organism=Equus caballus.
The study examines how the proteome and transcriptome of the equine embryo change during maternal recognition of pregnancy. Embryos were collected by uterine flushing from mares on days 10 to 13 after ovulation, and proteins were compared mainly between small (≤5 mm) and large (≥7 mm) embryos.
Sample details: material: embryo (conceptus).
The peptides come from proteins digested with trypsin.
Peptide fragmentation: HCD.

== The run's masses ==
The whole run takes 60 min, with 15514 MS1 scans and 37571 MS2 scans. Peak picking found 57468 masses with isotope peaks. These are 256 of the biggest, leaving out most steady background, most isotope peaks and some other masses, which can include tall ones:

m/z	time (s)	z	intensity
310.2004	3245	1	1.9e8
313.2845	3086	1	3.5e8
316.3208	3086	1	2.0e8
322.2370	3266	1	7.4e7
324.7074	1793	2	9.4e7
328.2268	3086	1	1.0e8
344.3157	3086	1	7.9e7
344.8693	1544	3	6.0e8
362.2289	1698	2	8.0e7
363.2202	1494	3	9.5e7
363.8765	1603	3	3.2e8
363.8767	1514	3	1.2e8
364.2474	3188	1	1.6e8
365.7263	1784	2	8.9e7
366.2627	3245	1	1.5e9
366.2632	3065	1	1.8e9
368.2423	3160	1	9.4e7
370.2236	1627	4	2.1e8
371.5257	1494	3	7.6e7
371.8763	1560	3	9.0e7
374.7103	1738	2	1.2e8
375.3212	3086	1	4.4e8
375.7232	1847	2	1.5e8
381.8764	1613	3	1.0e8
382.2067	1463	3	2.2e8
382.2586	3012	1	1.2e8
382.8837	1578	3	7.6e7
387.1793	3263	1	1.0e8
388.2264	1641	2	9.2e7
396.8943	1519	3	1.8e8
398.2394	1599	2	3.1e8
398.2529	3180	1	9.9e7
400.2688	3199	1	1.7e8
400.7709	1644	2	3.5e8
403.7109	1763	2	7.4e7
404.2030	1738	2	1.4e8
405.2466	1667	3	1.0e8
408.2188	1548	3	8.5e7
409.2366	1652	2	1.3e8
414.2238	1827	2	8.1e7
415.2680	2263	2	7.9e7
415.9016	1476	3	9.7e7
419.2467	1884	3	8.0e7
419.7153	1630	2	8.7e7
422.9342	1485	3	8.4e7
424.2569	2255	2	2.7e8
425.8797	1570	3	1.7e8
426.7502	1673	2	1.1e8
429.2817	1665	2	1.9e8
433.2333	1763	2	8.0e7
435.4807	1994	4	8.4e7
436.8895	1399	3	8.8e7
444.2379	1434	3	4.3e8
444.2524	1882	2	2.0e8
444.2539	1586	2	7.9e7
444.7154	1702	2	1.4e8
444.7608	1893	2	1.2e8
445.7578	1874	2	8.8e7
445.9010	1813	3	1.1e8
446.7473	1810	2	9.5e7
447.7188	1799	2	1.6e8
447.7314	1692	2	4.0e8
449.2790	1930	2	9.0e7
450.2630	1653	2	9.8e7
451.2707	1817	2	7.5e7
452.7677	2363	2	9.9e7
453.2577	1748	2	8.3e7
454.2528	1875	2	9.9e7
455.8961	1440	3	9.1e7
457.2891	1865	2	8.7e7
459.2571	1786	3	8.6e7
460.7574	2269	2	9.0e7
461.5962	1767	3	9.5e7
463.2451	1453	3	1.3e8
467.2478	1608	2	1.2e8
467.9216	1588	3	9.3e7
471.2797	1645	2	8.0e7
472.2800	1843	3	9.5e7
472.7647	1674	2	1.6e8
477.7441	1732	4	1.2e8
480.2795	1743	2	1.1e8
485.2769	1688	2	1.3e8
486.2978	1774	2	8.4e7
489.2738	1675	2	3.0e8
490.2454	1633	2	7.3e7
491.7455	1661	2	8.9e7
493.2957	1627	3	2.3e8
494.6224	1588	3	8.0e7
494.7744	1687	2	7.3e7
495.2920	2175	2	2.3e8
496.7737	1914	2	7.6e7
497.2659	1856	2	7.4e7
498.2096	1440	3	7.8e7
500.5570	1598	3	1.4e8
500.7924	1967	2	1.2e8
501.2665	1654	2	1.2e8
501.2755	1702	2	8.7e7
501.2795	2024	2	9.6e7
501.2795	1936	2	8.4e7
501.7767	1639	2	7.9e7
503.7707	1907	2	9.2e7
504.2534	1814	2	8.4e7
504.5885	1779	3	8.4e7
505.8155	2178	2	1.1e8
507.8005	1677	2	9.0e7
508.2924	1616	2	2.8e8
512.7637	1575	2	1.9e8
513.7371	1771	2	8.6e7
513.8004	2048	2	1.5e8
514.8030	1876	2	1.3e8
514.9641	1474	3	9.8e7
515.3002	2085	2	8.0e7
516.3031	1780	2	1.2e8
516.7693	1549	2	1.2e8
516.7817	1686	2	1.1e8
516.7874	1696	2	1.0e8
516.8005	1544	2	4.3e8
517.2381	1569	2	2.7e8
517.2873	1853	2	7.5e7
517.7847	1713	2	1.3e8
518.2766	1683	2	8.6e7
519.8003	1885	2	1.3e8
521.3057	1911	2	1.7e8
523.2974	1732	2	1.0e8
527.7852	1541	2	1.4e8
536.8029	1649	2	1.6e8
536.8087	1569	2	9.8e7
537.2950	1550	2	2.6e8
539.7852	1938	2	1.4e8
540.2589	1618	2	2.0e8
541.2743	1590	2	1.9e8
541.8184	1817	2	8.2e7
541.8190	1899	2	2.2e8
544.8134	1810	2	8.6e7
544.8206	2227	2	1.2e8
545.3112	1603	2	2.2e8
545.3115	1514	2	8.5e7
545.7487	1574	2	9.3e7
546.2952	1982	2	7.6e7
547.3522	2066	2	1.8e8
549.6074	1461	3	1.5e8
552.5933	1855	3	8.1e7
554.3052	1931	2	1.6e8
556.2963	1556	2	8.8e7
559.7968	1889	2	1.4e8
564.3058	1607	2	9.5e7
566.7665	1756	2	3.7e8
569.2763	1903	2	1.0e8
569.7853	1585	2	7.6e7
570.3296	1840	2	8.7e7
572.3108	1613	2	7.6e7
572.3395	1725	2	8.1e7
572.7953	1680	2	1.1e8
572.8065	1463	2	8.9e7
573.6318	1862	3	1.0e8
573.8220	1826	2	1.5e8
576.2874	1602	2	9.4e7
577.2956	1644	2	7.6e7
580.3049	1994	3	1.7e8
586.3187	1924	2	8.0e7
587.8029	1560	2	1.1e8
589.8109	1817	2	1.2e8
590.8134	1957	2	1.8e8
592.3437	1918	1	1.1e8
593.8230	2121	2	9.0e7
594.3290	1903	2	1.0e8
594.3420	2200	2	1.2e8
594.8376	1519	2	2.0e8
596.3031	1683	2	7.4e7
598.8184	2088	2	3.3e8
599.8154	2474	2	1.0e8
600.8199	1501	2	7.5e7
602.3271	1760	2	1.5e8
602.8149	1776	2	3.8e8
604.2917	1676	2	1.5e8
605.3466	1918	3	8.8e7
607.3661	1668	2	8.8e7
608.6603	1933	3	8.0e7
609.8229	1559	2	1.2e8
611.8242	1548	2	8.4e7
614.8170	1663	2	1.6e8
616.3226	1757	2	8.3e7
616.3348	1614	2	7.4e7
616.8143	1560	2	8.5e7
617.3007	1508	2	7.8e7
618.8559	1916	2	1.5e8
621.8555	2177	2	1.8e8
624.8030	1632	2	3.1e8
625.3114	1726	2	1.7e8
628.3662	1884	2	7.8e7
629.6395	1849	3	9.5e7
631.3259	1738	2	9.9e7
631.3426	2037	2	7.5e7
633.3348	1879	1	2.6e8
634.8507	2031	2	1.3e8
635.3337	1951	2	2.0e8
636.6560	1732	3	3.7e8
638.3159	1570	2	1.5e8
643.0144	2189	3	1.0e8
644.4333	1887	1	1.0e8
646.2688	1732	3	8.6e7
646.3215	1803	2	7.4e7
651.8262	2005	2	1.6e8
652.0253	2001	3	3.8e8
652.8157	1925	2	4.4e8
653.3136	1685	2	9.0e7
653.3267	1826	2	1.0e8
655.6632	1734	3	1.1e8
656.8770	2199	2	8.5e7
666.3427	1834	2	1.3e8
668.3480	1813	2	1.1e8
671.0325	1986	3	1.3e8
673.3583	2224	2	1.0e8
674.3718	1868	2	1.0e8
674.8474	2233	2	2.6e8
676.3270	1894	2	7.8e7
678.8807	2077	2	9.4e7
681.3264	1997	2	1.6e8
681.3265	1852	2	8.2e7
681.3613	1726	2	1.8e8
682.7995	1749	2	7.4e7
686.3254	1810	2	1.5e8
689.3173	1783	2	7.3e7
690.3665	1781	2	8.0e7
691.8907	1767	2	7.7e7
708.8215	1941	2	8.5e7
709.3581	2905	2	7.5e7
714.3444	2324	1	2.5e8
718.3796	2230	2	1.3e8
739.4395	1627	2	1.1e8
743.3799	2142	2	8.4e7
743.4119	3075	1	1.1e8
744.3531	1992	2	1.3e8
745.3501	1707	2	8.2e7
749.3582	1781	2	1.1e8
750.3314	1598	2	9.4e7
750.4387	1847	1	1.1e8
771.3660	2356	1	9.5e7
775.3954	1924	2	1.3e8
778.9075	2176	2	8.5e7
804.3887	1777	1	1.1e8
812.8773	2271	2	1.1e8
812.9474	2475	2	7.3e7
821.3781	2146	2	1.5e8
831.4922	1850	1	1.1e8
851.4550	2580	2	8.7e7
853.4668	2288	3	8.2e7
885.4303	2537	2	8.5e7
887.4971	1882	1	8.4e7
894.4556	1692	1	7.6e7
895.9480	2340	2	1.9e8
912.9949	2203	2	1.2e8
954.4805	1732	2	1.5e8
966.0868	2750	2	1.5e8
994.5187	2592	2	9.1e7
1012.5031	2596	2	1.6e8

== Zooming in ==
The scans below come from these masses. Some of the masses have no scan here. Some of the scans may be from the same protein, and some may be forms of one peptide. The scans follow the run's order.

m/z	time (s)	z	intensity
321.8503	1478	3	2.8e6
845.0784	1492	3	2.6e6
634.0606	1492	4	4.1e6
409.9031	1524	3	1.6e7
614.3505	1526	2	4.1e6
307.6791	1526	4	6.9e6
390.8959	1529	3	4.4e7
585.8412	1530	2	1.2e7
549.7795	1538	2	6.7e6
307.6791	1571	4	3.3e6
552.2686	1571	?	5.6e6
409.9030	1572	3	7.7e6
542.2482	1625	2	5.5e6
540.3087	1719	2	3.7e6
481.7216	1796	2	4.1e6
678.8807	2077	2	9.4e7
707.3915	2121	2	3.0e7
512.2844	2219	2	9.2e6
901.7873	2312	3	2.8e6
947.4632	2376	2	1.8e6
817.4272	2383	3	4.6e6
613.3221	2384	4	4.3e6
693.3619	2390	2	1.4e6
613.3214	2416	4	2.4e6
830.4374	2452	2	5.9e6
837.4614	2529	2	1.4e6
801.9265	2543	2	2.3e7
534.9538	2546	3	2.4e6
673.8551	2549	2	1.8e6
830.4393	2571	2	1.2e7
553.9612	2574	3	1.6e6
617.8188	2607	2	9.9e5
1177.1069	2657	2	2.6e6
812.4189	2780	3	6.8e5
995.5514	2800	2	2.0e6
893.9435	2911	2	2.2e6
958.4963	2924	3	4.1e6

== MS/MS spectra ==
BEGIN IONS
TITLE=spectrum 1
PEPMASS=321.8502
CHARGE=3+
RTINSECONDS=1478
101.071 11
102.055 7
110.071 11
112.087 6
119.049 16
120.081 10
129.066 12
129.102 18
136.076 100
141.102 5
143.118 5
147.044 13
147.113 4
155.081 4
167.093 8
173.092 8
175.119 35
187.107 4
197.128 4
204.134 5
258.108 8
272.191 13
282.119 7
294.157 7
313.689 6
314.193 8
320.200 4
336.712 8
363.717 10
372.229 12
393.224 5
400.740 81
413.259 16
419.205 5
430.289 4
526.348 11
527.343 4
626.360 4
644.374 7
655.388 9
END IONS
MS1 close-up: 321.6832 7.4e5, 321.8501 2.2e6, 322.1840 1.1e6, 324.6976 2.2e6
Interpreted peaks: 175.119 (y(1)), 430.289 (y(3)), 272.191 (y(4)++), 336.712 (y(5)++), 372.229 (y(6)++), 400.740 (y(7)++), 314.193 (y(2)-NH3), 413.259 (y(3)-NH3), 526.348 (y(4)-NH3), 655.388 (y(5)-NH3), 363.717 (y(6)-NH3++), 101.071 (int GA-CO), 129.066 (int GA), 258.108 (int GAE), 102.055 (imm E), 112.087 (imm R-NH3), 136.076 (imm Y)
Leading candidate: YGAEIVRR [0.99]

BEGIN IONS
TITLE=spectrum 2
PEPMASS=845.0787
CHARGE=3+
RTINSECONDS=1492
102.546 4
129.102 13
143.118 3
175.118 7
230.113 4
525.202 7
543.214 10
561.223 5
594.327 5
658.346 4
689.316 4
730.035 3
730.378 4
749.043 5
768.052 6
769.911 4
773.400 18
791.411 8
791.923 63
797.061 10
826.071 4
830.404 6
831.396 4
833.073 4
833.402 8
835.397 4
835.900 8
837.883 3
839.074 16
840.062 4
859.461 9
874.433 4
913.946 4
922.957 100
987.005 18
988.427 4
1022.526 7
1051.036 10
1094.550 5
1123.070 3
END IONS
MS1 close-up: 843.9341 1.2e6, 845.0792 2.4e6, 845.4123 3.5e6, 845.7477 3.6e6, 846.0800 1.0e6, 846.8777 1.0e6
Interpreted peaks: 175.118 (y(1)), 859.461 (y(8)), 594.327 (y(11)++), 773.400 (y(15)++), 874.433 (y(17)++), 922.957 (y(18)++), 987.005 (y(19)++), 1022.526 (y(20)++), 1051.036 (y(21)++), 1094.550 (y(22)++), 1123.070 (y(23)++), 768.052 (y(24)+++), 797.061 (y(25)+++), 826.071 (y(26)+++), 561.223 (b(8)), 689.316 (b(9)), 988.427 (b(12)), 837.883 (b(19)++), 913.946 (y(18)-H2O++), 543.214 (b(8)-H2O), 839.074 (precursor-H2O+++), 230.113 (int AAS)
Leading candidate: GSSGGSGAKPSDAASETARPATSTLNR [0.90]

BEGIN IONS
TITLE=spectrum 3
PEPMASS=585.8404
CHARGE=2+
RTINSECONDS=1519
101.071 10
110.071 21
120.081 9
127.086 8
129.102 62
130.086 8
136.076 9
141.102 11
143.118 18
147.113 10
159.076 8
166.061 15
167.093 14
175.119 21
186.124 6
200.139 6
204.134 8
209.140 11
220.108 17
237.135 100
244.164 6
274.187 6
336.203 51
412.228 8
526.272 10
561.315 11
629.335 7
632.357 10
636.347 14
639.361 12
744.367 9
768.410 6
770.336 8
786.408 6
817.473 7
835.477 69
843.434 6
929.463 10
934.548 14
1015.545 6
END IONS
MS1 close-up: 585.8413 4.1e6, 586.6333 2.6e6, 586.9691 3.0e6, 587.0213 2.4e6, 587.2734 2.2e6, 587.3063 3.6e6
Interpreted peaks: 147.113 (y(1)), 204.134 (y(2)), 412.228 (y(4)), 526.272 (y(6)), 639.361 (y(7)), 835.477 (y(9)), 934.548 (y(10)), 237.135 (b(2)), 336.203 (b(3)), 129.102 (y(1)-H2O), 130.086 (y(1)-NH3), 186.124 (y(2)-H2O), 209.140 (a(2)), 561.315 (int PVIGGH), 110.071 (imm H)
Leading candidate: VHVPVIGGHAGK [0.99]

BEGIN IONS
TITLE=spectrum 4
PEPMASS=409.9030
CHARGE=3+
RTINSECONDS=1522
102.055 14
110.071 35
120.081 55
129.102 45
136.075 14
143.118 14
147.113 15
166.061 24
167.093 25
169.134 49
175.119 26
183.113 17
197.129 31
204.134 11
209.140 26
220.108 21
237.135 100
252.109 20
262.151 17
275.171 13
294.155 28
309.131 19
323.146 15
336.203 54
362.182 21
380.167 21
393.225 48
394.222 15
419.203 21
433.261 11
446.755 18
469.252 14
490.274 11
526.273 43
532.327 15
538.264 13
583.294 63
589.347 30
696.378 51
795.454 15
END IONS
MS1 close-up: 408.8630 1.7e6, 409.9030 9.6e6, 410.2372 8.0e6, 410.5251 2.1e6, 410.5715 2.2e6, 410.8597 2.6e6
Relative to scan 3, the neutral mass is about 57.02 Da heavier. Recurring here: that scan's b(2), b(3), y(1) and y(2). Shifted by that mass: scan 3's y(4) to 469.252, y(6) to 583.294, y(7) to 696.378.
Interpreted peaks: 147.113 (y(1)), 204.134 (y(2)), 275.171 (y(3)), 469.252 (y(4)), 526.273 (y(5)), 583.294 (y(6)), 696.378 (y(7)), 795.454 (y(8)), 446.755 (y(9)++), 237.135 (b(2)), 336.203 (b(3)), 433.261 (b(4)), 532.327 (b(5)), 129.102 (y(1)-H2O), 209.140 (a(2)), 169.134 (int VP-CO), 197.129 (int VP), 252.109 (int GH[Carbamidomethyl]), 309.131 (int GGH[Carbamidomethyl]), 323.146 (int GH[Carbamidomethyl]A), 380.167 (int GGH[Carbamidomethyl]A), 110.071 (imm H)
Leading candidate: VHVPVIGGH[Carbamidomethyl]AGK [0.90]

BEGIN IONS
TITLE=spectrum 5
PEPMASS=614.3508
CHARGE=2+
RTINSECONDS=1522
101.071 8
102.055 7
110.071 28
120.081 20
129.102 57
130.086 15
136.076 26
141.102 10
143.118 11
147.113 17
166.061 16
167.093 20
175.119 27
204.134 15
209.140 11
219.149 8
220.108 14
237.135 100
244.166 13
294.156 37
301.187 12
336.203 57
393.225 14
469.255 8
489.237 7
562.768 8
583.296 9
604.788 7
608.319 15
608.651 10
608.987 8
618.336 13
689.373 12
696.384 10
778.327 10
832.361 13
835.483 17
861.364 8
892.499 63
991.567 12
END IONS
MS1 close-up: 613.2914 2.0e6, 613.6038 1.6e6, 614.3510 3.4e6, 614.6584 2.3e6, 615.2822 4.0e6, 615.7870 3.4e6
The same neutral mass as scan 4, in a different charge state and at about the same time. Shared peaks include that scan's b(2), b(3), y(1), y(2), y(4), y(6) and y(7).
Interpreted peaks: 147.113 (y(1)), 204.134 (y(2)), 469.255 (y(4)), 583.296 (y(6)), 696.384 (y(7)), 892.499 (y(9)), 991.567 (y(10)), 237.135 (b(2)), 336.203 (b(3)), 129.102 (y(1)-H2O), 130.086 (y(1)-NH3), 209.140 (a(2)), 618.336 (int PVIGGH[Carbamidomethyl]), 110.071 (imm H)
Leading candidate: VHVPVIGGH[Carbamidomethyl]AGK [0.70]

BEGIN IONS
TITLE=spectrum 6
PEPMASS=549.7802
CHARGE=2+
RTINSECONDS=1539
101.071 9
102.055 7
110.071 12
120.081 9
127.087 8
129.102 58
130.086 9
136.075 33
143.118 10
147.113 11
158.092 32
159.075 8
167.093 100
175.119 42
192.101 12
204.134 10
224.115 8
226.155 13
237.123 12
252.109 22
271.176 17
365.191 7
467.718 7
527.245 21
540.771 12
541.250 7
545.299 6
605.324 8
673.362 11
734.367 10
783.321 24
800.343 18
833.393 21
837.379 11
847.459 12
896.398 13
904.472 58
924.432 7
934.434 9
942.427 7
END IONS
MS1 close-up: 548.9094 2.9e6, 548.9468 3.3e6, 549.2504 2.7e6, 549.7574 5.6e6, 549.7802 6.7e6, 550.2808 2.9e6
Interpreted peaks: 175.119 (y(1)), 605.324 (y(5)), 734.367 (y(6)), 847.459 (y(7)), 904.472 (y(8)), 252.109 (b(2)), 365.191 (b(3)), 924.432 (b(8)), 158.092 (y(1)-NH3), 167.093 (a(1)), 224.115 (a(2)), 540.771 (precursor-H2O++), 102.055 (imm E), 110.071 (imm H)
Leading candidate: H[Carbamidomethyl]GIESTLER [0.50] or [Carbamidomethyl]-HGIESTLER [0.40]
Same sequence; the site is what is uncertain.

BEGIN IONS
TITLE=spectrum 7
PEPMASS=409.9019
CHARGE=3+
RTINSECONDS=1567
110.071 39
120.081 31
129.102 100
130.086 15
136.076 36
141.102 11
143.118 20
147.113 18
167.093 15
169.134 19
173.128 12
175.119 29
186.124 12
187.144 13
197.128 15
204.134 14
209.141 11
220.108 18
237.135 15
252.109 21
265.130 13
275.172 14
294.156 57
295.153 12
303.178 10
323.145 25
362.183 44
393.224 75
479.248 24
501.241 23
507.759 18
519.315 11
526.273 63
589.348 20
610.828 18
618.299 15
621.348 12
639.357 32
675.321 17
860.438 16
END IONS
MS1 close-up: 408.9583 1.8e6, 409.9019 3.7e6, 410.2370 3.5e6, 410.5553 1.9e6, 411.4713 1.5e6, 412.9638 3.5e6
Interpreted peaks: 147.113 (y(1)), 204.134 (y(2)), 275.172 (y(3)), 526.273 (y(6)), 639.357 (y(7)), 294.156 (b(2)), 393.224 (b(3)), 589.348 (b(5)), 129.102 (y(1)-H2O), 130.086 (y(1)-NH3), 186.124 (y(2)-H2O), 252.109 (int GGH), 323.145 (int GGHA), 110.071 (imm H)
Leading candidate: VH[Carbamidomethyl]VPVIGGHAGK [0.35] or [Carbamidomethyl]-VHVPVIGGHAGK [0.35]
Same sequence; the site is what is uncertain.

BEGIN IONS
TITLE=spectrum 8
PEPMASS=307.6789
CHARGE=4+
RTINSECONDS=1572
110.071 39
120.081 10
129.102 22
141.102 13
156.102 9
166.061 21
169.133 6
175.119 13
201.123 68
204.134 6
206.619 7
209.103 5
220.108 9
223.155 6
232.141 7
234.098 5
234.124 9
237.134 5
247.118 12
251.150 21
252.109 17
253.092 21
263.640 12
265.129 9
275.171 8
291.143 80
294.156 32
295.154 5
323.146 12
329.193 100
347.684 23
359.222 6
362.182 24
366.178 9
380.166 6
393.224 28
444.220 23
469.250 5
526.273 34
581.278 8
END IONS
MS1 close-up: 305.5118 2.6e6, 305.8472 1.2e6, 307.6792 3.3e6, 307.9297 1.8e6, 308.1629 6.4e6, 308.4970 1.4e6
Interpreted peaks: 204.134 (y(2)), 275.171 (y(3)), 206.619 (y(4)++), 469.250 (y(5)), 526.273 (y(6)), 263.640 (y(6)++), 294.156 (b(2)), 393.224 (b(3)), 129.102 (y(1)-H2O), 252.109 (int GGH), 323.146 (int GGHA), 110.071 (imm H)
Leading candidate: VH[Carbamidomethyl]VPVIGGHAGK [0.35] or [Carbamidomethyl]-VHVPVIGGHAGK [0.35]
Same sequence; the site is what is uncertain.

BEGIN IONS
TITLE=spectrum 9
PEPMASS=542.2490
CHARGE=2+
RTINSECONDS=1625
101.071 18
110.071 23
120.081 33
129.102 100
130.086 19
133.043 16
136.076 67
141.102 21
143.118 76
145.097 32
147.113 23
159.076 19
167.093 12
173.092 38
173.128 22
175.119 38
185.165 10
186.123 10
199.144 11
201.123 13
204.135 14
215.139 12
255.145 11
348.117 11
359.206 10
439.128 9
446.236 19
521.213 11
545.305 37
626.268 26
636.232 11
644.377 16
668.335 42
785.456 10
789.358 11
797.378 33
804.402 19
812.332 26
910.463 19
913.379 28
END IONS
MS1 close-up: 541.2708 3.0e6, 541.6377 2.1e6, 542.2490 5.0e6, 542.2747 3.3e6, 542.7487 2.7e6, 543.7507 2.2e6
Interpreted peaks: 175.119 (y(1)), 359.206 (y(3)), 446.236 (y(4)), 545.305 (y(5)), 644.377 (y(6)), 804.402 (y(7)), 439.128 (b(3)), 255.145 (y(2)-NH3), 133.043 (imm C(cam)), 136.076 (imm Y)
Leading candidate: YDC[Carbamidomethyl]VVSSPR isolated at M+1 [0.99]

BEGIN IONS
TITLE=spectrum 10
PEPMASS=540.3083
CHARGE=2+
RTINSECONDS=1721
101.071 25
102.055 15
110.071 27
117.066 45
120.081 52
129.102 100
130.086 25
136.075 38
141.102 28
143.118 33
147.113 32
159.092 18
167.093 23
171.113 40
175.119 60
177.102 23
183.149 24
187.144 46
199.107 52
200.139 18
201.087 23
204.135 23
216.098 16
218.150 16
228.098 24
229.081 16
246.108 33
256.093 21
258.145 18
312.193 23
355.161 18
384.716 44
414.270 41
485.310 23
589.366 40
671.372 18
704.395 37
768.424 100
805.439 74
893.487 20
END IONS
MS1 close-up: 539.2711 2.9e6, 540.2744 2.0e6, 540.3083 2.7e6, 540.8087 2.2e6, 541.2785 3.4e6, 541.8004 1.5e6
Interpreted peaks: 147.113 (y(1)), 218.150 (y(2)), 414.270 (y(4)), 485.310 (y(5)), 671.372 (y(7)), 768.424 (y(8)), 384.716 (y(8)++), 199.107 (b(2)), 312.193 (b(3)), 129.102 (y(1)-H2O), 130.086 (y(1)-NH3), 200.139 (y(2)-H2O), 171.113 (a(2)), 355.161 (int PADA)
Leading candidate: TPLPADAPVAK [0.99]

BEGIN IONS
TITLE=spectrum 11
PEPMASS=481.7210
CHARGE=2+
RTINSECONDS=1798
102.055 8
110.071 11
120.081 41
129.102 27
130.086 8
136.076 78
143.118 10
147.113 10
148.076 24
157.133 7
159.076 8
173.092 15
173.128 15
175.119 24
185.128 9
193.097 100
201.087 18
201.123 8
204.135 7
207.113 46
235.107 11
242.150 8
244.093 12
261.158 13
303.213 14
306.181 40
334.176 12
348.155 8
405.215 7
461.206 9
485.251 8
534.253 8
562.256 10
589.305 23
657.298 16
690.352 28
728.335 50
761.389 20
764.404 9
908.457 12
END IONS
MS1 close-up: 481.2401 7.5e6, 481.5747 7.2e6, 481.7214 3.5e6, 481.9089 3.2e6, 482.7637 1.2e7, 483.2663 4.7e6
Interpreted peaks: 175.119 (y(1)), 485.251 (y(3)), 657.298 (y(4)), 728.335 (y(5)), 235.107 (b(2)), 207.113 (a(2)), 120.081 (imm F), 136.076 (imm Y)
Leading candidate: AYAD[Carbamidomethyl]FYR [0.90]

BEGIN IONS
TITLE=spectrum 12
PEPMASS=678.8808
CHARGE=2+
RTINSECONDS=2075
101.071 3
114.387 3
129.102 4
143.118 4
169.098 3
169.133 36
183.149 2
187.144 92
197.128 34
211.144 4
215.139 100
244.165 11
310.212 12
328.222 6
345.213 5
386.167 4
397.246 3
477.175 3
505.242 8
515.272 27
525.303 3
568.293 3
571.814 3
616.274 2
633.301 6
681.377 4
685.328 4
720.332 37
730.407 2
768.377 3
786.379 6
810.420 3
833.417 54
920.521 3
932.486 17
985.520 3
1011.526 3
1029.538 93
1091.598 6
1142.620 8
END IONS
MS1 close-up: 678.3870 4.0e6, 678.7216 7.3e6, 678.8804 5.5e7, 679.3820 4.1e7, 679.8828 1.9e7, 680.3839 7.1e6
Interpreted peaks: 244.165 (y(2)), 345.213 (y(3)), 505.242 (y(4)), 633.301 (y(5)), 720.332 (y(6)), 833.417 (y(7)), 932.486 (y(8)), 1029.538 (y(9)), 515.272 (y(9)++), 1142.620 (y(10)), 571.814 (y(10)++), 215.139 (b(2)), 328.222 (b(3)), 129.102 (y(1)-H2O), 616.274 (y(5)-NH3), 1011.526 (y(9)-H2O), 197.128 (b(2)-H2O), 310.212 (b(3)-H2O), 187.144 (a(2)), 183.149 (int IP-CO), 211.144 (int IP), 397.246 (int PVIS), 477.175 (int SQC[Carbamidomethyl]T), 525.303 (int PVISQ), 685.328 (int PVISQC[Carbamidomethyl]), 101.071 (imm Q)
Leading candidate: TIIPVISQC[Carbamidomethyl]TPK [0.99]
Another precursor seems to contribute: KISSVQSIVPALEIANAHR/3 at m/z 678.39, with 568.293 (y(5)), 681.377 (y(6)), 730.407 (b(7)), 810.420 (y(7)), 1091.598 (y(10))

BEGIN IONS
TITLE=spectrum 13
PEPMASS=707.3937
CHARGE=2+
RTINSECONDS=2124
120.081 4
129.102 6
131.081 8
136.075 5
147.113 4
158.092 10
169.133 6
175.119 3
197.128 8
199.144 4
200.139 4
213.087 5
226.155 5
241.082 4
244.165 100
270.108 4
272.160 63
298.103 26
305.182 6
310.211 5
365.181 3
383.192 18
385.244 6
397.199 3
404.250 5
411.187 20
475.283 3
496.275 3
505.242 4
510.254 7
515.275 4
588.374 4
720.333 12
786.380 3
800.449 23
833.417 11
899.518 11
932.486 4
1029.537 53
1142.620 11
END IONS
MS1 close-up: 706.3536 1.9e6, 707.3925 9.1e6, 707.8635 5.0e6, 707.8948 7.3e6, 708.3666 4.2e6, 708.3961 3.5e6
Relative to scan 12, this peptide measures about 57.03 Da heavier. Shared peaks include scan 12's y(2), y(4), y(6), y(7), y(8), y(9), y(9)++ and y(10). Moved by the same mass: that scan's b(2) to 272.160, b(3) to 385.244.
Interpreted peaks: 147.113 (y(1)), 244.165 (y(2)), 505.242 (y(4)), 720.333 (y(6)), 833.417 (y(7)), 932.486 (y(8)), 1029.537 (y(9)), 515.275 (y(9)++), 1142.620 (y(10)), 272.160 (b(2)), 385.244 (b(3)), 129.102 (y(1)-H2O), 226.155 (y(2)-H2O), 131.081 (a(1)), 169.133 (int PV-CO), 197.128 (int PV), 310.211 (int IPV)
Leading candidate: [Carbamidomethyl]-TIIPVISQC[Carbamidomethyl]TPK [0.65]

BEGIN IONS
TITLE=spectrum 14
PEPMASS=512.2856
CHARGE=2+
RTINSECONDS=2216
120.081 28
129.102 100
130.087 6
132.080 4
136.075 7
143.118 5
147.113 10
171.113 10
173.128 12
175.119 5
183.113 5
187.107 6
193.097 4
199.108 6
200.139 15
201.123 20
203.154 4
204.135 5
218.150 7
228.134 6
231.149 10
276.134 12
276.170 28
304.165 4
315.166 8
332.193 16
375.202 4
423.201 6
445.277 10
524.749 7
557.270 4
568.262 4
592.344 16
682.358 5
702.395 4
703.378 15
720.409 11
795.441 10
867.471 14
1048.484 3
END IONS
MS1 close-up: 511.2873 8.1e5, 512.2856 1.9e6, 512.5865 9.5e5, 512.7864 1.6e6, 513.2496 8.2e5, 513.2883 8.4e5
Interpreted peaks: 147.113 (y(1)), 218.150 (y(2)), 332.193 (y(3)), 445.277 (y(4)), 592.344 (y(5)), 720.409 (y(6)), 867.471 (y(7)), 304.165 (b(2)), 130.087 (y(1)-NH3), 200.139 (y(2)-H2O), 201.123 (y(2)-NH3), 315.166 (y(3)-NH3), 703.378 (y(6)-NH3), 129.102 (a(1)), 276.170 (a(2)), 228.134 (int LN), 276.134 (int FQ), 375.202 (int FLN), 423.201 (int FQF), 120.081 (imm F)
Leading candidate: [Carbamidomethyl]-VFQFLNAK [0.85]

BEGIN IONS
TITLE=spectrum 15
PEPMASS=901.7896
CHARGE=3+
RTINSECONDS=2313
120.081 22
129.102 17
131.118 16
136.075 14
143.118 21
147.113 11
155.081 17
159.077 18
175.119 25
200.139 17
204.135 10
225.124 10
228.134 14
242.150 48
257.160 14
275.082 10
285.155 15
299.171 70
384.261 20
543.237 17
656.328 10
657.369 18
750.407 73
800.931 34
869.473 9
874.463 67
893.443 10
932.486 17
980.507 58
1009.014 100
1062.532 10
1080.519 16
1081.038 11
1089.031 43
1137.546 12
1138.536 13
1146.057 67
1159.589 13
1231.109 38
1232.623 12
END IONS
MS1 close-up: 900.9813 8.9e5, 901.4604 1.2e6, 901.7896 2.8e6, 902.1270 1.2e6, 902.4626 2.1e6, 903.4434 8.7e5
Interpreted peaks: 175.119 (y(1)), 657.369 (y(6)), 750.407 (y(14)++), 800.931 (y(15)++), 874.463 (y(16)++), 980.507 (y(18)++), 1009.014 (y(19)++), 1089.031 (y(20)++), 1146.057 (y(21)++), 1231.109 (y(23)++), 242.150 (b(2)), 299.171 (b(3)), 1080.519 (y(20)-NH3++), 1137.546 (y(21)-NH3++), 225.124 (b(2)-NH3), 155.081 (int GP), 200.139 (int IN-CO), 228.134 (int IN), 275.082 (int NC[Carbamidomethyl]), 285.155 (int GIN), 120.081 (imm F)
Leading candidate: LQGINC[Carbamidomethyl]GPDFTPSFANLGRPALSNR isolated at M+1 [0.90]

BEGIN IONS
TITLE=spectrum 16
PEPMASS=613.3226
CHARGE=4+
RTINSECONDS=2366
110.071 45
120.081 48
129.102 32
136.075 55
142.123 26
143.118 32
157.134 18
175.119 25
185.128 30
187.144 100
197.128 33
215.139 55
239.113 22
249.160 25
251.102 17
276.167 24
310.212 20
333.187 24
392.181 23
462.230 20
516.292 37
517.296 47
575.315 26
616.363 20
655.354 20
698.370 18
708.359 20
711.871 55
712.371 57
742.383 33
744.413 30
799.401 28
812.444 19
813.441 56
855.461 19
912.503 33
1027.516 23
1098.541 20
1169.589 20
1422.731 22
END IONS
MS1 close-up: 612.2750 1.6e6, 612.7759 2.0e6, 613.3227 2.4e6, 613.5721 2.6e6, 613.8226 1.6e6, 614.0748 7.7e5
Interpreted peaks: 175.119 (y(1)), 276.167 (y(2)), 462.230 (y(3)), 575.315 (y(4)), 712.371 (y(5)), 799.401 (y(6)), 1027.516 (y(8)), 1169.589 (y(10)), 1422.731 (y(13)), 711.871 (y(13)++), 708.359 (y(19)+++), 215.139 (b(2)), 197.128 (b(2)-H2O), 310.212 (b(3)-H2O), 187.144 (a(2)), 157.134 (int IA-CO), 185.128 (int IA), 239.113 (int HT), 392.181 (int LYD), 110.071 (imm H), 136.075 (imm Y)
Leading candidate: LTLYDIAHTPGVAADLSHIE[Carbamidomethyl]TR [0.70]

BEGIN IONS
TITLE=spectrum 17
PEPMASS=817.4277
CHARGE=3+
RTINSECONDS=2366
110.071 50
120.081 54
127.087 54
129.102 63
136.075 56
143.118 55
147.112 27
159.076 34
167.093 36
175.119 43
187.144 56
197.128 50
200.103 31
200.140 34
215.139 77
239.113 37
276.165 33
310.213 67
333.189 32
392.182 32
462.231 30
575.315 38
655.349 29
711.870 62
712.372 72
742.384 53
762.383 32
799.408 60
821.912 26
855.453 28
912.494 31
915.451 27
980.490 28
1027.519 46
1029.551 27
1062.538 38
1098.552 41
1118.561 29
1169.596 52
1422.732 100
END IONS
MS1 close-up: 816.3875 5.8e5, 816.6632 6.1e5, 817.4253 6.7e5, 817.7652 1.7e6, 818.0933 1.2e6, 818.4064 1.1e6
Interpreted peaks: 175.119 (y(1)), 276.165 (y(2)), 462.231 (y(3)), 575.315 (y(4)), 712.372 (y(5)), 799.408 (y(6)), 912.494 (y(7)), 1027.519 (y(8)), 1098.552 (y(9)), 1169.596 (y(10)), 1422.732 (y(13)), 711.870 (y(13)++), 762.383 (y(14)++), 980.490 (y(18)++), 1118.561 (y(20)++), 215.139 (b(2)), 821.912 (y(15)-H2O++), 197.128 (b(2)-H2O), 310.213 (b(3)-H2O), 187.144 (a(2)), 239.113 (int HT), 392.182 (int LYD), 110.071 (imm H), 136.075 (imm Y)
Leading candidate: LTLYDIAHTPGVAADLSHIE[Carbamidomethyl]TR [0.70]

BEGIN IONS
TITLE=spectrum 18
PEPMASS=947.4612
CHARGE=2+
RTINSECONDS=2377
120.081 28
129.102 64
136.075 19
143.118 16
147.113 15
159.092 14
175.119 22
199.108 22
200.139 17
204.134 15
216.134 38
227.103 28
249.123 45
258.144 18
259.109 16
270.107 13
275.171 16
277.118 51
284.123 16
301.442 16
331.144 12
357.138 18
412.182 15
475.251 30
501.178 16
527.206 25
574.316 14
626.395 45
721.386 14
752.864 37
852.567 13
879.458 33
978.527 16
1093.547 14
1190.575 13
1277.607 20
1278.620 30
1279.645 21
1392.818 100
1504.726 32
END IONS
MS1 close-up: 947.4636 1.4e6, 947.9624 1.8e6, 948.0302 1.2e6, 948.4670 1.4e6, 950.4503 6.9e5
Interpreted peaks: 147.113 (y(1)), 275.171 (y(2)), 475.251 (y(4)), 574.316 (y(5)), 721.386 (y(6)), 879.458 (y(8)), 978.527 (y(9)), 1093.547 (y(10)), 1278.620 (y(12)), 1504.726 (y(14)), 752.864 (y(14)++), 277.118 (b(2)), 129.102 (y(1)-H2O), 258.144 (y(2)-NH3), 259.109 (b(2)-H2O), 249.123 (a(2)), 199.108 (int PE-CO), 227.103 (int PE), 284.123 (int PEG), 412.182 (int PEGQ), 527.206 (int PEGQD), 120.081 (imm F)
Leading candidate: EFLPEGQDVSAFVAEQK [0.99]

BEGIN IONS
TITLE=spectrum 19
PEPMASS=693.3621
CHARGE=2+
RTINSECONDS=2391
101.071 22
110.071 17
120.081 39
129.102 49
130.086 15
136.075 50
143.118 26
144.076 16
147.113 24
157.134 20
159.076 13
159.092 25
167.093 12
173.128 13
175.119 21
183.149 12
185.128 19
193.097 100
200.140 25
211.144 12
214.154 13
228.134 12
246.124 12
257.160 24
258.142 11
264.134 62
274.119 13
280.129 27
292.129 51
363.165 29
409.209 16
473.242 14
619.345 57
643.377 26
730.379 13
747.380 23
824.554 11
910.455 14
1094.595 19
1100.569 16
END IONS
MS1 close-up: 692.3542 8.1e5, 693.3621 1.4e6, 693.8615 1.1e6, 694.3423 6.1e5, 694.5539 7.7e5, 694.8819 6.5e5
Interpreted peaks: 147.113 (y(1)), 409.209 (y(3)), 619.345 (y(5)), 1094.595 (y(9)), 292.129 (b(2)), 363.165 (b(3)), 129.102 (y(1)-H2O), 130.086 (y(1)-NH3), 730.379 (y(6)-NH3), 274.119 (b(2)-H2O), 193.097 (a(1)), 264.134 (a(2)), 157.134 (int AL-CO), 183.149 (int PL-CO), 185.128 (int AL), 211.144 (int PL), 473.242 (int PLFD), 101.071 (imm Q), 120.081 (imm F), 136.075 (imm Y)
Leading candidate: [Carbamidomethyl]-YAALYQPLFDK [0.65]

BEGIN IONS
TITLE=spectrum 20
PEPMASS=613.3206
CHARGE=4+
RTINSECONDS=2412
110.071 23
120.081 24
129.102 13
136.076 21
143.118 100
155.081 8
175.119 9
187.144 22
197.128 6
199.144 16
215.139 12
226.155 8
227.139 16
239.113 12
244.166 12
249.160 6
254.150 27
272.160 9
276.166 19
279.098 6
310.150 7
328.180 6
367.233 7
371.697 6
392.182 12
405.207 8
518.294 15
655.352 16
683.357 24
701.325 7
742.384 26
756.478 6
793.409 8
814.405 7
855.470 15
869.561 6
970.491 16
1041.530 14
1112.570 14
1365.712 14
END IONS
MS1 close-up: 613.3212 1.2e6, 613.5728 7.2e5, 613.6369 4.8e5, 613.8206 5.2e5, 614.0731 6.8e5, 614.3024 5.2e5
Interpreted peaks: 175.119 (y(1)), 276.166 (y(2)), 405.207 (y(3)), 518.294 (y(4)), 655.352 (y(5)), 328.180 (y(5)++), 742.384 (y(6)), 371.697 (y(6)++), 855.470 (y(7)), 970.491 (y(8)), 1041.530 (y(9)), 1112.570 (y(10)), 1365.712 (y(13)), 683.357 (y(13)++), 272.160 (b(2)), 793.409 (y(15)-H2O++), 254.150 (b(2)-H2O), 367.233 (b(3)-H2O), 143.118 (a(1)), 244.166 (a(2)), 155.081 (int PG), 187.144 (int TL-CO), 197.128 (int TL-H2O), 215.139 (int TL), 239.113 (int HT), 279.098 (int YD), 310.150 (int AHT), 392.182 (int LYD), 110.071 (imm H), 136.076 (imm Y)
Leading candidate: [Carbamidomethyl]-LTLYDIAHTPGVAADLSHIETR [0.70]

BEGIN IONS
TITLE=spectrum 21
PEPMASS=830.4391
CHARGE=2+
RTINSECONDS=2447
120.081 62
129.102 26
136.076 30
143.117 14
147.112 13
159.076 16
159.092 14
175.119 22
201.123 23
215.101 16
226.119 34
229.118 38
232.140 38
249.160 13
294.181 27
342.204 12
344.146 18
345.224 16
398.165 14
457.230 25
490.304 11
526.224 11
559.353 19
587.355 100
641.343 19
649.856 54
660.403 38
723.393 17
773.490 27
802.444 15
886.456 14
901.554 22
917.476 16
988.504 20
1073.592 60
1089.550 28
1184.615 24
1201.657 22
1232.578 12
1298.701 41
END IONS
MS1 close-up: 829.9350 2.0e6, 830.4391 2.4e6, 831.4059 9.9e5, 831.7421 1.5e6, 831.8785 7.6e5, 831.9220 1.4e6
Interpreted peaks: 175.119 (y(1)), 232.140 (y(2)), 345.224 (y(3)), 559.353 (y(5)), 660.403 (y(6)), 773.490 (y(7)), 901.554 (y(8)), 1073.592 (y(9)), 1201.657 (y(10)), 1298.701 (y(11)), 649.856 (y(11)++), 723.393 (y(12)++), 215.101 (b(2)), 1184.615 (y(10)-NH3), 641.343 (y(11)-NH3++), 226.119 (int PQ), 398.165 (int PQD[Carbamidomethyl]), 526.224 (int PQD[Carbamidomethyl]Q), 120.081 (imm F)
Leading candidate: VDFPQD[Carbamidomethyl]QLTTLIGR [0.90]

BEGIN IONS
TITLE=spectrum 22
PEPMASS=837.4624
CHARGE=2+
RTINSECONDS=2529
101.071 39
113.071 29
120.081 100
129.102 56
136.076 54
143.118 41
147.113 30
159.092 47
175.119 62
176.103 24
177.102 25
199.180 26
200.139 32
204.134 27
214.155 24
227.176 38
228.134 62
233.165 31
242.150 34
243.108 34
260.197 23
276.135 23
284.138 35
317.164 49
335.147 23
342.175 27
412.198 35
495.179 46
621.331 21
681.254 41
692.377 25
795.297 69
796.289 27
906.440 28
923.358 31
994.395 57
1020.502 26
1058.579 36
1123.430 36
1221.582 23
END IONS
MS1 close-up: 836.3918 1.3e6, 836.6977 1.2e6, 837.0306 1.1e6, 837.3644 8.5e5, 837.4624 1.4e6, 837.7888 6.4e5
Interpreted peaks: 147.113 (y(1)), 260.197 (y(2)), 1058.579 (y(10)), 129.102 (y(1)-H2O), 233.165 (a(2)), 101.071 (imm Q), 120.081 (imm F)
Leading candidate: IFQNLN[Deamidated]GALDEVVLK [0.45]

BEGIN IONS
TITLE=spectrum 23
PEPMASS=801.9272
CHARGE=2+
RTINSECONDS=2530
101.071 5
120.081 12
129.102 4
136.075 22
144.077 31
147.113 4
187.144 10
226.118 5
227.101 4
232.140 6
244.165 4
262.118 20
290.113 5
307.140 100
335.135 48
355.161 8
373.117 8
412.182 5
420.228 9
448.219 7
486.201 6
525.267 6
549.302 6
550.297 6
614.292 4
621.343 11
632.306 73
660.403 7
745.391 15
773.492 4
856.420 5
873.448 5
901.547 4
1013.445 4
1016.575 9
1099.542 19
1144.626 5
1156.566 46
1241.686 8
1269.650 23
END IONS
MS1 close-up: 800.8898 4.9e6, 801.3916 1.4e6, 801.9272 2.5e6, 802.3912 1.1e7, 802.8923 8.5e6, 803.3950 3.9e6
Against scan 21, the neutral mass is about 57.02 Da lighter. Recurring here: scan 21's y(2), y(6), y(7) and y(8). Shifted by that mass, divided by the ion's charge: scan 21's y(9) to 1016.575, y(10) to 1144.626, y(11) to 1241.686, y(11)++ to 621.343.
Interpreted peaks: 232.140 (y(2)), 660.403 (y(6)), 773.492 (y(7)), 901.547 (y(8)), 1016.575 (y(9)), 1144.626 (y(10)), 1241.686 (y(11)), 621.343 (y(11)++), 101.071 (imm Q), 120.081 (imm F)
Leading candidate: VDFPQDQLTTLIGR [0.90]

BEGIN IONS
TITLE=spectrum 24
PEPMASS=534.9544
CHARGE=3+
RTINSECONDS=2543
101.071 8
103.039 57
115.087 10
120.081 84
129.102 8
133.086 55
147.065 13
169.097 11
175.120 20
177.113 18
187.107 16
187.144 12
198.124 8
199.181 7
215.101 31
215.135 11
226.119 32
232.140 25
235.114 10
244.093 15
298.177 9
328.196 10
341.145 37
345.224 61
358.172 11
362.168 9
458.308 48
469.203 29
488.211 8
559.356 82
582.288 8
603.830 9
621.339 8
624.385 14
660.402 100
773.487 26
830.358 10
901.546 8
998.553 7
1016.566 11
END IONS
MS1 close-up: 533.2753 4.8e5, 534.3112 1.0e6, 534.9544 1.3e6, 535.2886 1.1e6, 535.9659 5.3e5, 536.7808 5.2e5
The same neutral mass as scan 23, in a different charge state and at about the same time. Recurring here: that scan's y(2), y(6), y(7), y(8), y(9) and y(11)++.
Interpreted peaks: 175.120 (y(1)), 232.140 (y(2)), 345.224 (y(3)), 458.308 (y(4)), 559.356 (y(5)), 660.402 (y(6)), 773.487 (y(7)), 901.546 (y(8)), 1016.566 (y(9)), 621.339 (y(11)++), 215.101 (b(2)), 362.168 (b(3)), 830.358 (b(7)), 328.196 (y(3)-NH3), 998.553 (y(9)-H2O), 187.107 (a(2)), 198.124 (int PQ-CO), 226.119 (int PQ), 244.093 (int QD), 341.145 (int PQD), 469.203 (int PQDQ), 488.211 (int DFPQ), 582.288 (int PQDQL), 101.071 (imm Q), 120.081 (imm F)
Leading candidate: VDFPQDQLTTLIGR [0.99]

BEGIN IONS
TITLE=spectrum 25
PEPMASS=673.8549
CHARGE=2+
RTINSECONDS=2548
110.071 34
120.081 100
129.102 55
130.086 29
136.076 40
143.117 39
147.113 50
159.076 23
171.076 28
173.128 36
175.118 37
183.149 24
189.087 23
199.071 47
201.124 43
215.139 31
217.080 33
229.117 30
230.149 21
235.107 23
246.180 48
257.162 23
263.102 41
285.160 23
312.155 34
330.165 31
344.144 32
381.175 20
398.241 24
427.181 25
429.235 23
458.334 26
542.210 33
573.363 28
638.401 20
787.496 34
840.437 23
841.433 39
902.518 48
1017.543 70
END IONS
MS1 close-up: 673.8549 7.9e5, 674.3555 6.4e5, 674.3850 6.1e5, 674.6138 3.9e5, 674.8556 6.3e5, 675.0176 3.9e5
Interpreted peaks: 147.113 (y(1)), 246.180 (y(2)), 458.334 (y(4)), 573.363 (y(5)), 787.496 (y(7)), 902.518 (y(8)), 1017.543 (y(9)), 217.080 (b(2)), 330.165 (b(3)), 129.102 (y(1)-H2O), 130.086 (y(1)-NH3), 199.071 (b(2)-H2O), 312.155 (b(3)-H2O), 427.181 (b(4)-H2O), 542.210 (b(5)-H2O), 189.087 (a(2)), 173.128 (int SL-CO), 201.124 (int SL), 215.139 (int LT), 229.117 (int LD), 344.144 (int LDD), 429.235 (int TDLV)
Leading candidate: ESLDDLTDLVVK [0.99]

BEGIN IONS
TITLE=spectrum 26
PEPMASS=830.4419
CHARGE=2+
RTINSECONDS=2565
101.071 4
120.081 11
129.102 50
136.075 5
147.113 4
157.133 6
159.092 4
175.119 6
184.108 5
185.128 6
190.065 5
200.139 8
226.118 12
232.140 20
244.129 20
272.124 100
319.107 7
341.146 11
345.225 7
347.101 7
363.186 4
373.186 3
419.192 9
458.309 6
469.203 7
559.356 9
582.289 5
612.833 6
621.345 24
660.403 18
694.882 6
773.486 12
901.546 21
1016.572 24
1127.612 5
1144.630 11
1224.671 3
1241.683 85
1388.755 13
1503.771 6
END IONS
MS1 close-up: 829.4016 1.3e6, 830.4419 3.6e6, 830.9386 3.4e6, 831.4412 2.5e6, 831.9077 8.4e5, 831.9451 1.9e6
Same precursor as scan 21, but 2 min later. A modification may sit on another residue here, which would move the fragments between the two sites. The peaks in common include scan 21's y(1), y(2), y(3), y(5), y(6), y(7) and y(8).
Interpreted peaks: 175.119 (y(1)), 232.140 (y(2)), 345.225 (y(3)), 458.309 (y(4)), 559.356 (y(5)), 660.403 (y(6)), 773.486 (y(7)), 901.546 (y(8)), 1016.572 (y(9)), 1144.630 (y(10)), 1241.683 (y(11)), 621.345 (y(11)++), 1388.755 (y(12)), 694.882 (y(12)++), 1503.771 (y(13)), 272.124 (b(2)), 419.192 (b(3)), 1127.612 (y(10)-NH3), 612.833 (y(11)-NH3++), 129.102 (a(1)), 244.129 (a(2)), 226.118 (int PQ), 341.146 (int PQD), 373.186 (int FPQ), 469.203 (int PQDQ), 582.289 (int PQDQL), 101.071 (imm Q), 120.081 (imm F)
Leading candidate: [Carbamidomethyl]-VDFPQDQLTTLIGR [0.75] or VD[Carbamidomethyl]FPQDQLTTLIGR [0.10]
Same sequence; the site is what is uncertain.

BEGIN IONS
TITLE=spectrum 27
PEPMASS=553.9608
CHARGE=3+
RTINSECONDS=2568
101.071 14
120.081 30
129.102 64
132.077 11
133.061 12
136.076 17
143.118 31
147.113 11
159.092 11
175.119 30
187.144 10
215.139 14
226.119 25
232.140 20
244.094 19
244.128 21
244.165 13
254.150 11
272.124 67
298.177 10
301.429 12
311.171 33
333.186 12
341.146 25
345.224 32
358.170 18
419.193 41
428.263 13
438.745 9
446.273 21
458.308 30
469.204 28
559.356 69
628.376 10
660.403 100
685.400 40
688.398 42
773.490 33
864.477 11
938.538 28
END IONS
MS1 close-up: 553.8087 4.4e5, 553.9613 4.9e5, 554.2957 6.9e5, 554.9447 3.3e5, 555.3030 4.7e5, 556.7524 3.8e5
The same neutral mass as scan 21, at another charge, but 2 min later. A modification may sit on another residue here, which would move the fragments between the two sites. The peaks in common include that scan's y(1), y(2), y(3), y(5), y(6) and y(7).
Interpreted peaks: 175.119 (y(1)), 232.140 (y(2)), 345.224 (y(3)), 458.308 (y(4)), 559.356 (y(5)), 660.403 (y(6)), 773.490 (y(7)), 272.124 (b(2)), 419.193 (b(3)), 129.102 (a(1)), 244.128 (a(2)), 187.144 (int LT-CO), 215.139 (int LT), 226.119 (int PQ), 244.094 (int QD), 341.146 (int PQD), 469.204 (int PQDQ), 101.071 (imm Q), 120.081 (imm F)
Leading candidate: [Carbamidomethyl]-VDFPQDQLTTLIGR [0.60] or VD[Carbamidomethyl]FPQDQLTTLIGR [0.10]
Same sequence; the site is what is uncertain.

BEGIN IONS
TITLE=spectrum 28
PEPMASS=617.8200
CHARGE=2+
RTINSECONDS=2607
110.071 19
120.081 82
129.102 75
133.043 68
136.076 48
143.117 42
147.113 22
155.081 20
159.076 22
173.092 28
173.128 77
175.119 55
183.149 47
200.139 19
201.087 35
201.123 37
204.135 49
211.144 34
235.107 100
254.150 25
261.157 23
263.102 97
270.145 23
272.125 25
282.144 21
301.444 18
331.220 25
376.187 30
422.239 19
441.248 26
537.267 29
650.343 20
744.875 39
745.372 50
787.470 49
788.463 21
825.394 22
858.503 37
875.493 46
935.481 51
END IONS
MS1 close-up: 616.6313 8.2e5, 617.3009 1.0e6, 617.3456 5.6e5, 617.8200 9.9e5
Interpreted peaks: 147.113 (y(1)), 537.267 (y(4)), 650.343 (y(5)), 935.481 (y(8)), 201.087 (b(2)), 129.102 (y(1)-H2O), 282.144 (b(3)-H2O), 173.092 (a(2)), 120.081 (imm F)
Leading candidate: EAVGDLLD[Carbamidomethyl]AFK [0.25] or EAVGDLLDAFK[Carbamidomethyl] [0.05]
Same sequence; the site is what is uncertain.

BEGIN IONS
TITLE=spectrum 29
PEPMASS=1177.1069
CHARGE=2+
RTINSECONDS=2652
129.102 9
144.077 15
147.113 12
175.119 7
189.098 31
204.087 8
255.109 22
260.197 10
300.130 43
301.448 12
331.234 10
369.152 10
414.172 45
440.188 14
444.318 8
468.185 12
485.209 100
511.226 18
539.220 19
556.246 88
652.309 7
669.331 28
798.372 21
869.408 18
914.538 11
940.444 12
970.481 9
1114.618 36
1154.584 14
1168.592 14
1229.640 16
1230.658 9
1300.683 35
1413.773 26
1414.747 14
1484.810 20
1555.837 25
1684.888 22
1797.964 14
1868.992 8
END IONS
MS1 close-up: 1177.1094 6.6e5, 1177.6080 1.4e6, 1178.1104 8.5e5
Interpreted peaks: none
Leading candidate: no confident match

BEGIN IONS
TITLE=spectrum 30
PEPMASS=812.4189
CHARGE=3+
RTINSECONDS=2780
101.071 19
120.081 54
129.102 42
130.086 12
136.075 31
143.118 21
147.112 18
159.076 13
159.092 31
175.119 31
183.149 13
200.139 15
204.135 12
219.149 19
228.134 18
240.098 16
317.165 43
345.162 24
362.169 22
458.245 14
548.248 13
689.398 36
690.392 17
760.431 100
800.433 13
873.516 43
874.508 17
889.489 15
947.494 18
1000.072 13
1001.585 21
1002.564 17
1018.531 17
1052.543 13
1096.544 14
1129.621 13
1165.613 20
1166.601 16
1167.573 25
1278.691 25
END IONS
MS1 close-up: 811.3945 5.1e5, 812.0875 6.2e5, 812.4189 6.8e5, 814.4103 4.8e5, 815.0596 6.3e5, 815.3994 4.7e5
Interpreted peaks: 175.119 (y(1)), 689.398 (y(6)), 760.431 (y(7)), 873.516 (y(8)), 1001.585 (y(9)), 1129.621 (y(10)), 1167.573 (y(20)++), 362.169 (b(3)), 548.248 (b(4)), 219.149 (a(2)), 159.076 (int AS), 200.139 (int NL-CO), 228.134 (int NL), 101.071 (imm Q), 120.081 (imm F), 159.092 (imm W)
Leading candidate: VFDWIEANLSEQQIASNTLVR isolated at M+2 [0.85]

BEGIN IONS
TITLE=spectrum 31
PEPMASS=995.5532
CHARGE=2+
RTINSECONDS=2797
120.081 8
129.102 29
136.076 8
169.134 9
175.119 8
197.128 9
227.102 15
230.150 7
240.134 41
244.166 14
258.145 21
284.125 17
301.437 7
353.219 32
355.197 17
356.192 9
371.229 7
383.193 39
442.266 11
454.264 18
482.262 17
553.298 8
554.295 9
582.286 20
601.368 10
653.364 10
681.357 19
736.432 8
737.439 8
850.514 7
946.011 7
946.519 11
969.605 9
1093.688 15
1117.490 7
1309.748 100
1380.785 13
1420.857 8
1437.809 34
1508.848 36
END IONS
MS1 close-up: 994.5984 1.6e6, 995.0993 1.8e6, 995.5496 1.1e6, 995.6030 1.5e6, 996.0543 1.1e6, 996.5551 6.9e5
Interpreted peaks: 175.119 (y(1)), 601.368 (y(5)), 969.605 (y(9)), 1309.748 (y(12)), 1380.785 (y(13)), 1437.809 (y(14)), 1508.848 (y(15)), 946.011 (y(19)++), 197.128 (b(2)), 383.193 (b(4)), 482.262 (b(5)), 553.298 (b(6)), 681.357 (b(8)), 169.134 (a(2)), 355.197 (a(4)), 454.264 (a(5)), 653.364 (a(8)), 227.102 (int PE), 284.125 (int PEG), 946.519 (y(19)++ 13C)
Leading candidate: VPEGVAGAPNEAALLALLER [0.99]

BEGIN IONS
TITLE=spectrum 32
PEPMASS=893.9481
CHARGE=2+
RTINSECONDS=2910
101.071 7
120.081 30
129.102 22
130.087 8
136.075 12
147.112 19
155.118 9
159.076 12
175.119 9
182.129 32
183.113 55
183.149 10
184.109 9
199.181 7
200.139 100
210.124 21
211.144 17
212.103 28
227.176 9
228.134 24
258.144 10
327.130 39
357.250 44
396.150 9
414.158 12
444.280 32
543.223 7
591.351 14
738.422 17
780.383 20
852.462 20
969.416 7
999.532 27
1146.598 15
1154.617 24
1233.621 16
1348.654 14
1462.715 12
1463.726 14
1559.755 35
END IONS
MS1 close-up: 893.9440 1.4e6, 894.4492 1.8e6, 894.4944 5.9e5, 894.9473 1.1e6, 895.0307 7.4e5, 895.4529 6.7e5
Interpreted peaks: 147.112 (y(1)), 357.250 (y(3)), 444.280 (y(4)), 591.351 (y(5)), 738.422 (y(6)), 852.462 (y(7)), 999.532 (y(8)), 1146.598 (y(9)), 1233.621 (y(10)), 1348.654 (y(11)), 1462.715 (y(12)), 1559.755 (y(13)), 780.383 (y(13)++), 228.134 (b(2)), 129.102 (y(1)-H2O), 130.087 (y(1)-NH3), 210.124 (b(2)-H2O), 101.071 (a(1)), 200.139 (a(2)), 183.149 (int PL-CO), 184.109 (int PN-CO), 211.144 (int PL), 212.103 (int PN), 327.130 (int PND), 120.081 (imm F), 1463.726 (y(12) 13C)
Leading candidate: QVPNDSFFNFFSPLK [0.90]

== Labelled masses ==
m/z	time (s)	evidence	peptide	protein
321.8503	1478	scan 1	YGAEIVRR	CHST14
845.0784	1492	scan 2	GSSGGSGAKPSDAASETARPATSTLNR	EIF4G1
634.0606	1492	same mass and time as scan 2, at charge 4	GSSGGSGAKPSDAASETARPATSTLNR	EIF4G1
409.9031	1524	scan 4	VHVPVIGGH[Carbamidomethyl]AGK	MDH2
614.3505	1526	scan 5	VHVPVIGGH[Carbamidomethyl]AGK (uncertain)	MDH2, if the peptide is right
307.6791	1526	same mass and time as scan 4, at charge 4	VHVPVIGGH[Carbamidomethyl]AGK	MDH2
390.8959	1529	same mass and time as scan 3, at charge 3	VHVPVIGGHAGK	MDH2
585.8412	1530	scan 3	VHVPVIGGHAGK	MDH2
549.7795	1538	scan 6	H[Carbamidomethyl]GIESTLER (site uncertain)	EIF4G1
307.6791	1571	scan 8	VH[Carbamidomethyl]VPVIGGHAGK (only a guess)	MDH2, if the peptide is right
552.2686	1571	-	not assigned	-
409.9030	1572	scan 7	VH[Carbamidomethyl]VPVIGGHAGK (only a guess)	MDH2, if the peptide is right
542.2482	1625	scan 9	YDC[Carbamidomethyl]VVSSPR isolated at M+1	PLOD3
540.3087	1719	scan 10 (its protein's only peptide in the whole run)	TPLPADAPVAK	UPB1 (rests on one peptide)
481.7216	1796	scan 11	AYAD[Carbamidomethyl]FYR	Cytochrome c oxidase subunit 6C (A0A3Q2IAA5)
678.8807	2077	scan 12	TIIPVISQC[Carbamidomethyl]TPK	MDH2
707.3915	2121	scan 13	[Carbamidomethyl]-TIIPVISQC[Carbamidomethyl]TPK (uncertain)	MDH2, if the peptide is right
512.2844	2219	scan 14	[Carbamidomethyl]-VFQFLNAK	Large ribosomal subunit protein eL24 (A0A9L0SQQ5)
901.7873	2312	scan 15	LQGINC[Carbamidomethyl]GPDFTPSFANLGRPALSNR isolated at M+1	EIF4G1
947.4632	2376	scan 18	EFLPEGQDVSAFVAEQK	EIF4G1
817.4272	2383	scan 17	LTLYDIAHTPGVAADLSHIE[Carbamidomethyl]TR (uncertain)	MDH2, if the peptide is right
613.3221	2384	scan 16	LTLYDIAHTPGVAADLSHIE[Carbamidomethyl]TR (uncertain)	MDH2, if the peptide is right
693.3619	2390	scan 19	[Carbamidomethyl]-YAALYQPLFDK (uncertain)	NAP1L4, if the peptide is right
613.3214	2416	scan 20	[Carbamidomethyl]-LTLYDIAHTPGVAADLSHIETR (uncertain)	MDH2, if the peptide is right
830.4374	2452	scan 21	VDFPQD[Carbamidomethyl]QLTTLIGR	MDH2
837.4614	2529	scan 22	IFQNLN[Deamidated]GALDEVVLK (only a guess)	PLOD3, if the peptide is right
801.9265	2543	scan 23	VDFPQDQLTTLIGR	MDH2
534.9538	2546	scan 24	VDFPQDQLTTLIGR	MDH2
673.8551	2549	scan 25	ESLDDLTDLVVK	IDE
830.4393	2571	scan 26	[Carbamidomethyl]-VDFPQDQLTTLIGR (site uncertain)	MDH2
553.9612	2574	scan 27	[Carbamidomethyl]-VDFPQDQLTTLIGR (uncertain)	MDH2, if the peptide is right
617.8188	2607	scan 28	EAVGDLLD[Carbamidomethyl]AFK (only a guess)	EIF4G1, if the peptide is right
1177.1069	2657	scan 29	not assigned	-
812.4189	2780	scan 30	VFDWIEANLSEQQIASNTLVR isolated at M+2	EIF4G1
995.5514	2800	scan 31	VPEGVAGAPNEAALLALLER	RBM47
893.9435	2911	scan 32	QVPNDSFFNFFSPLK	NAP1L4
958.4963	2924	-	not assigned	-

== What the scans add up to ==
- Scans 2, 6, 15, 18 and 30: 5 peptides of Eukaryotic translation initiation factor 4 gamma 1 (EIF4G1, F6QYF7). These scans cover residues 661-685, 1101-1127, 1286-1294, 1410-1426 and 1465-1485 of its 1605 residues. Scan 28 may belong here too.
- Scans 3, 4, 12, 21, 23, 24 and 26: 3 peptides of Malate dehydrogenase (MDH2, F6TYW4). These scans cover residues 192-229 of its 338 residues. Scans 5, 7, 8, 13, 16, 17, 20 and 27 may belong here too.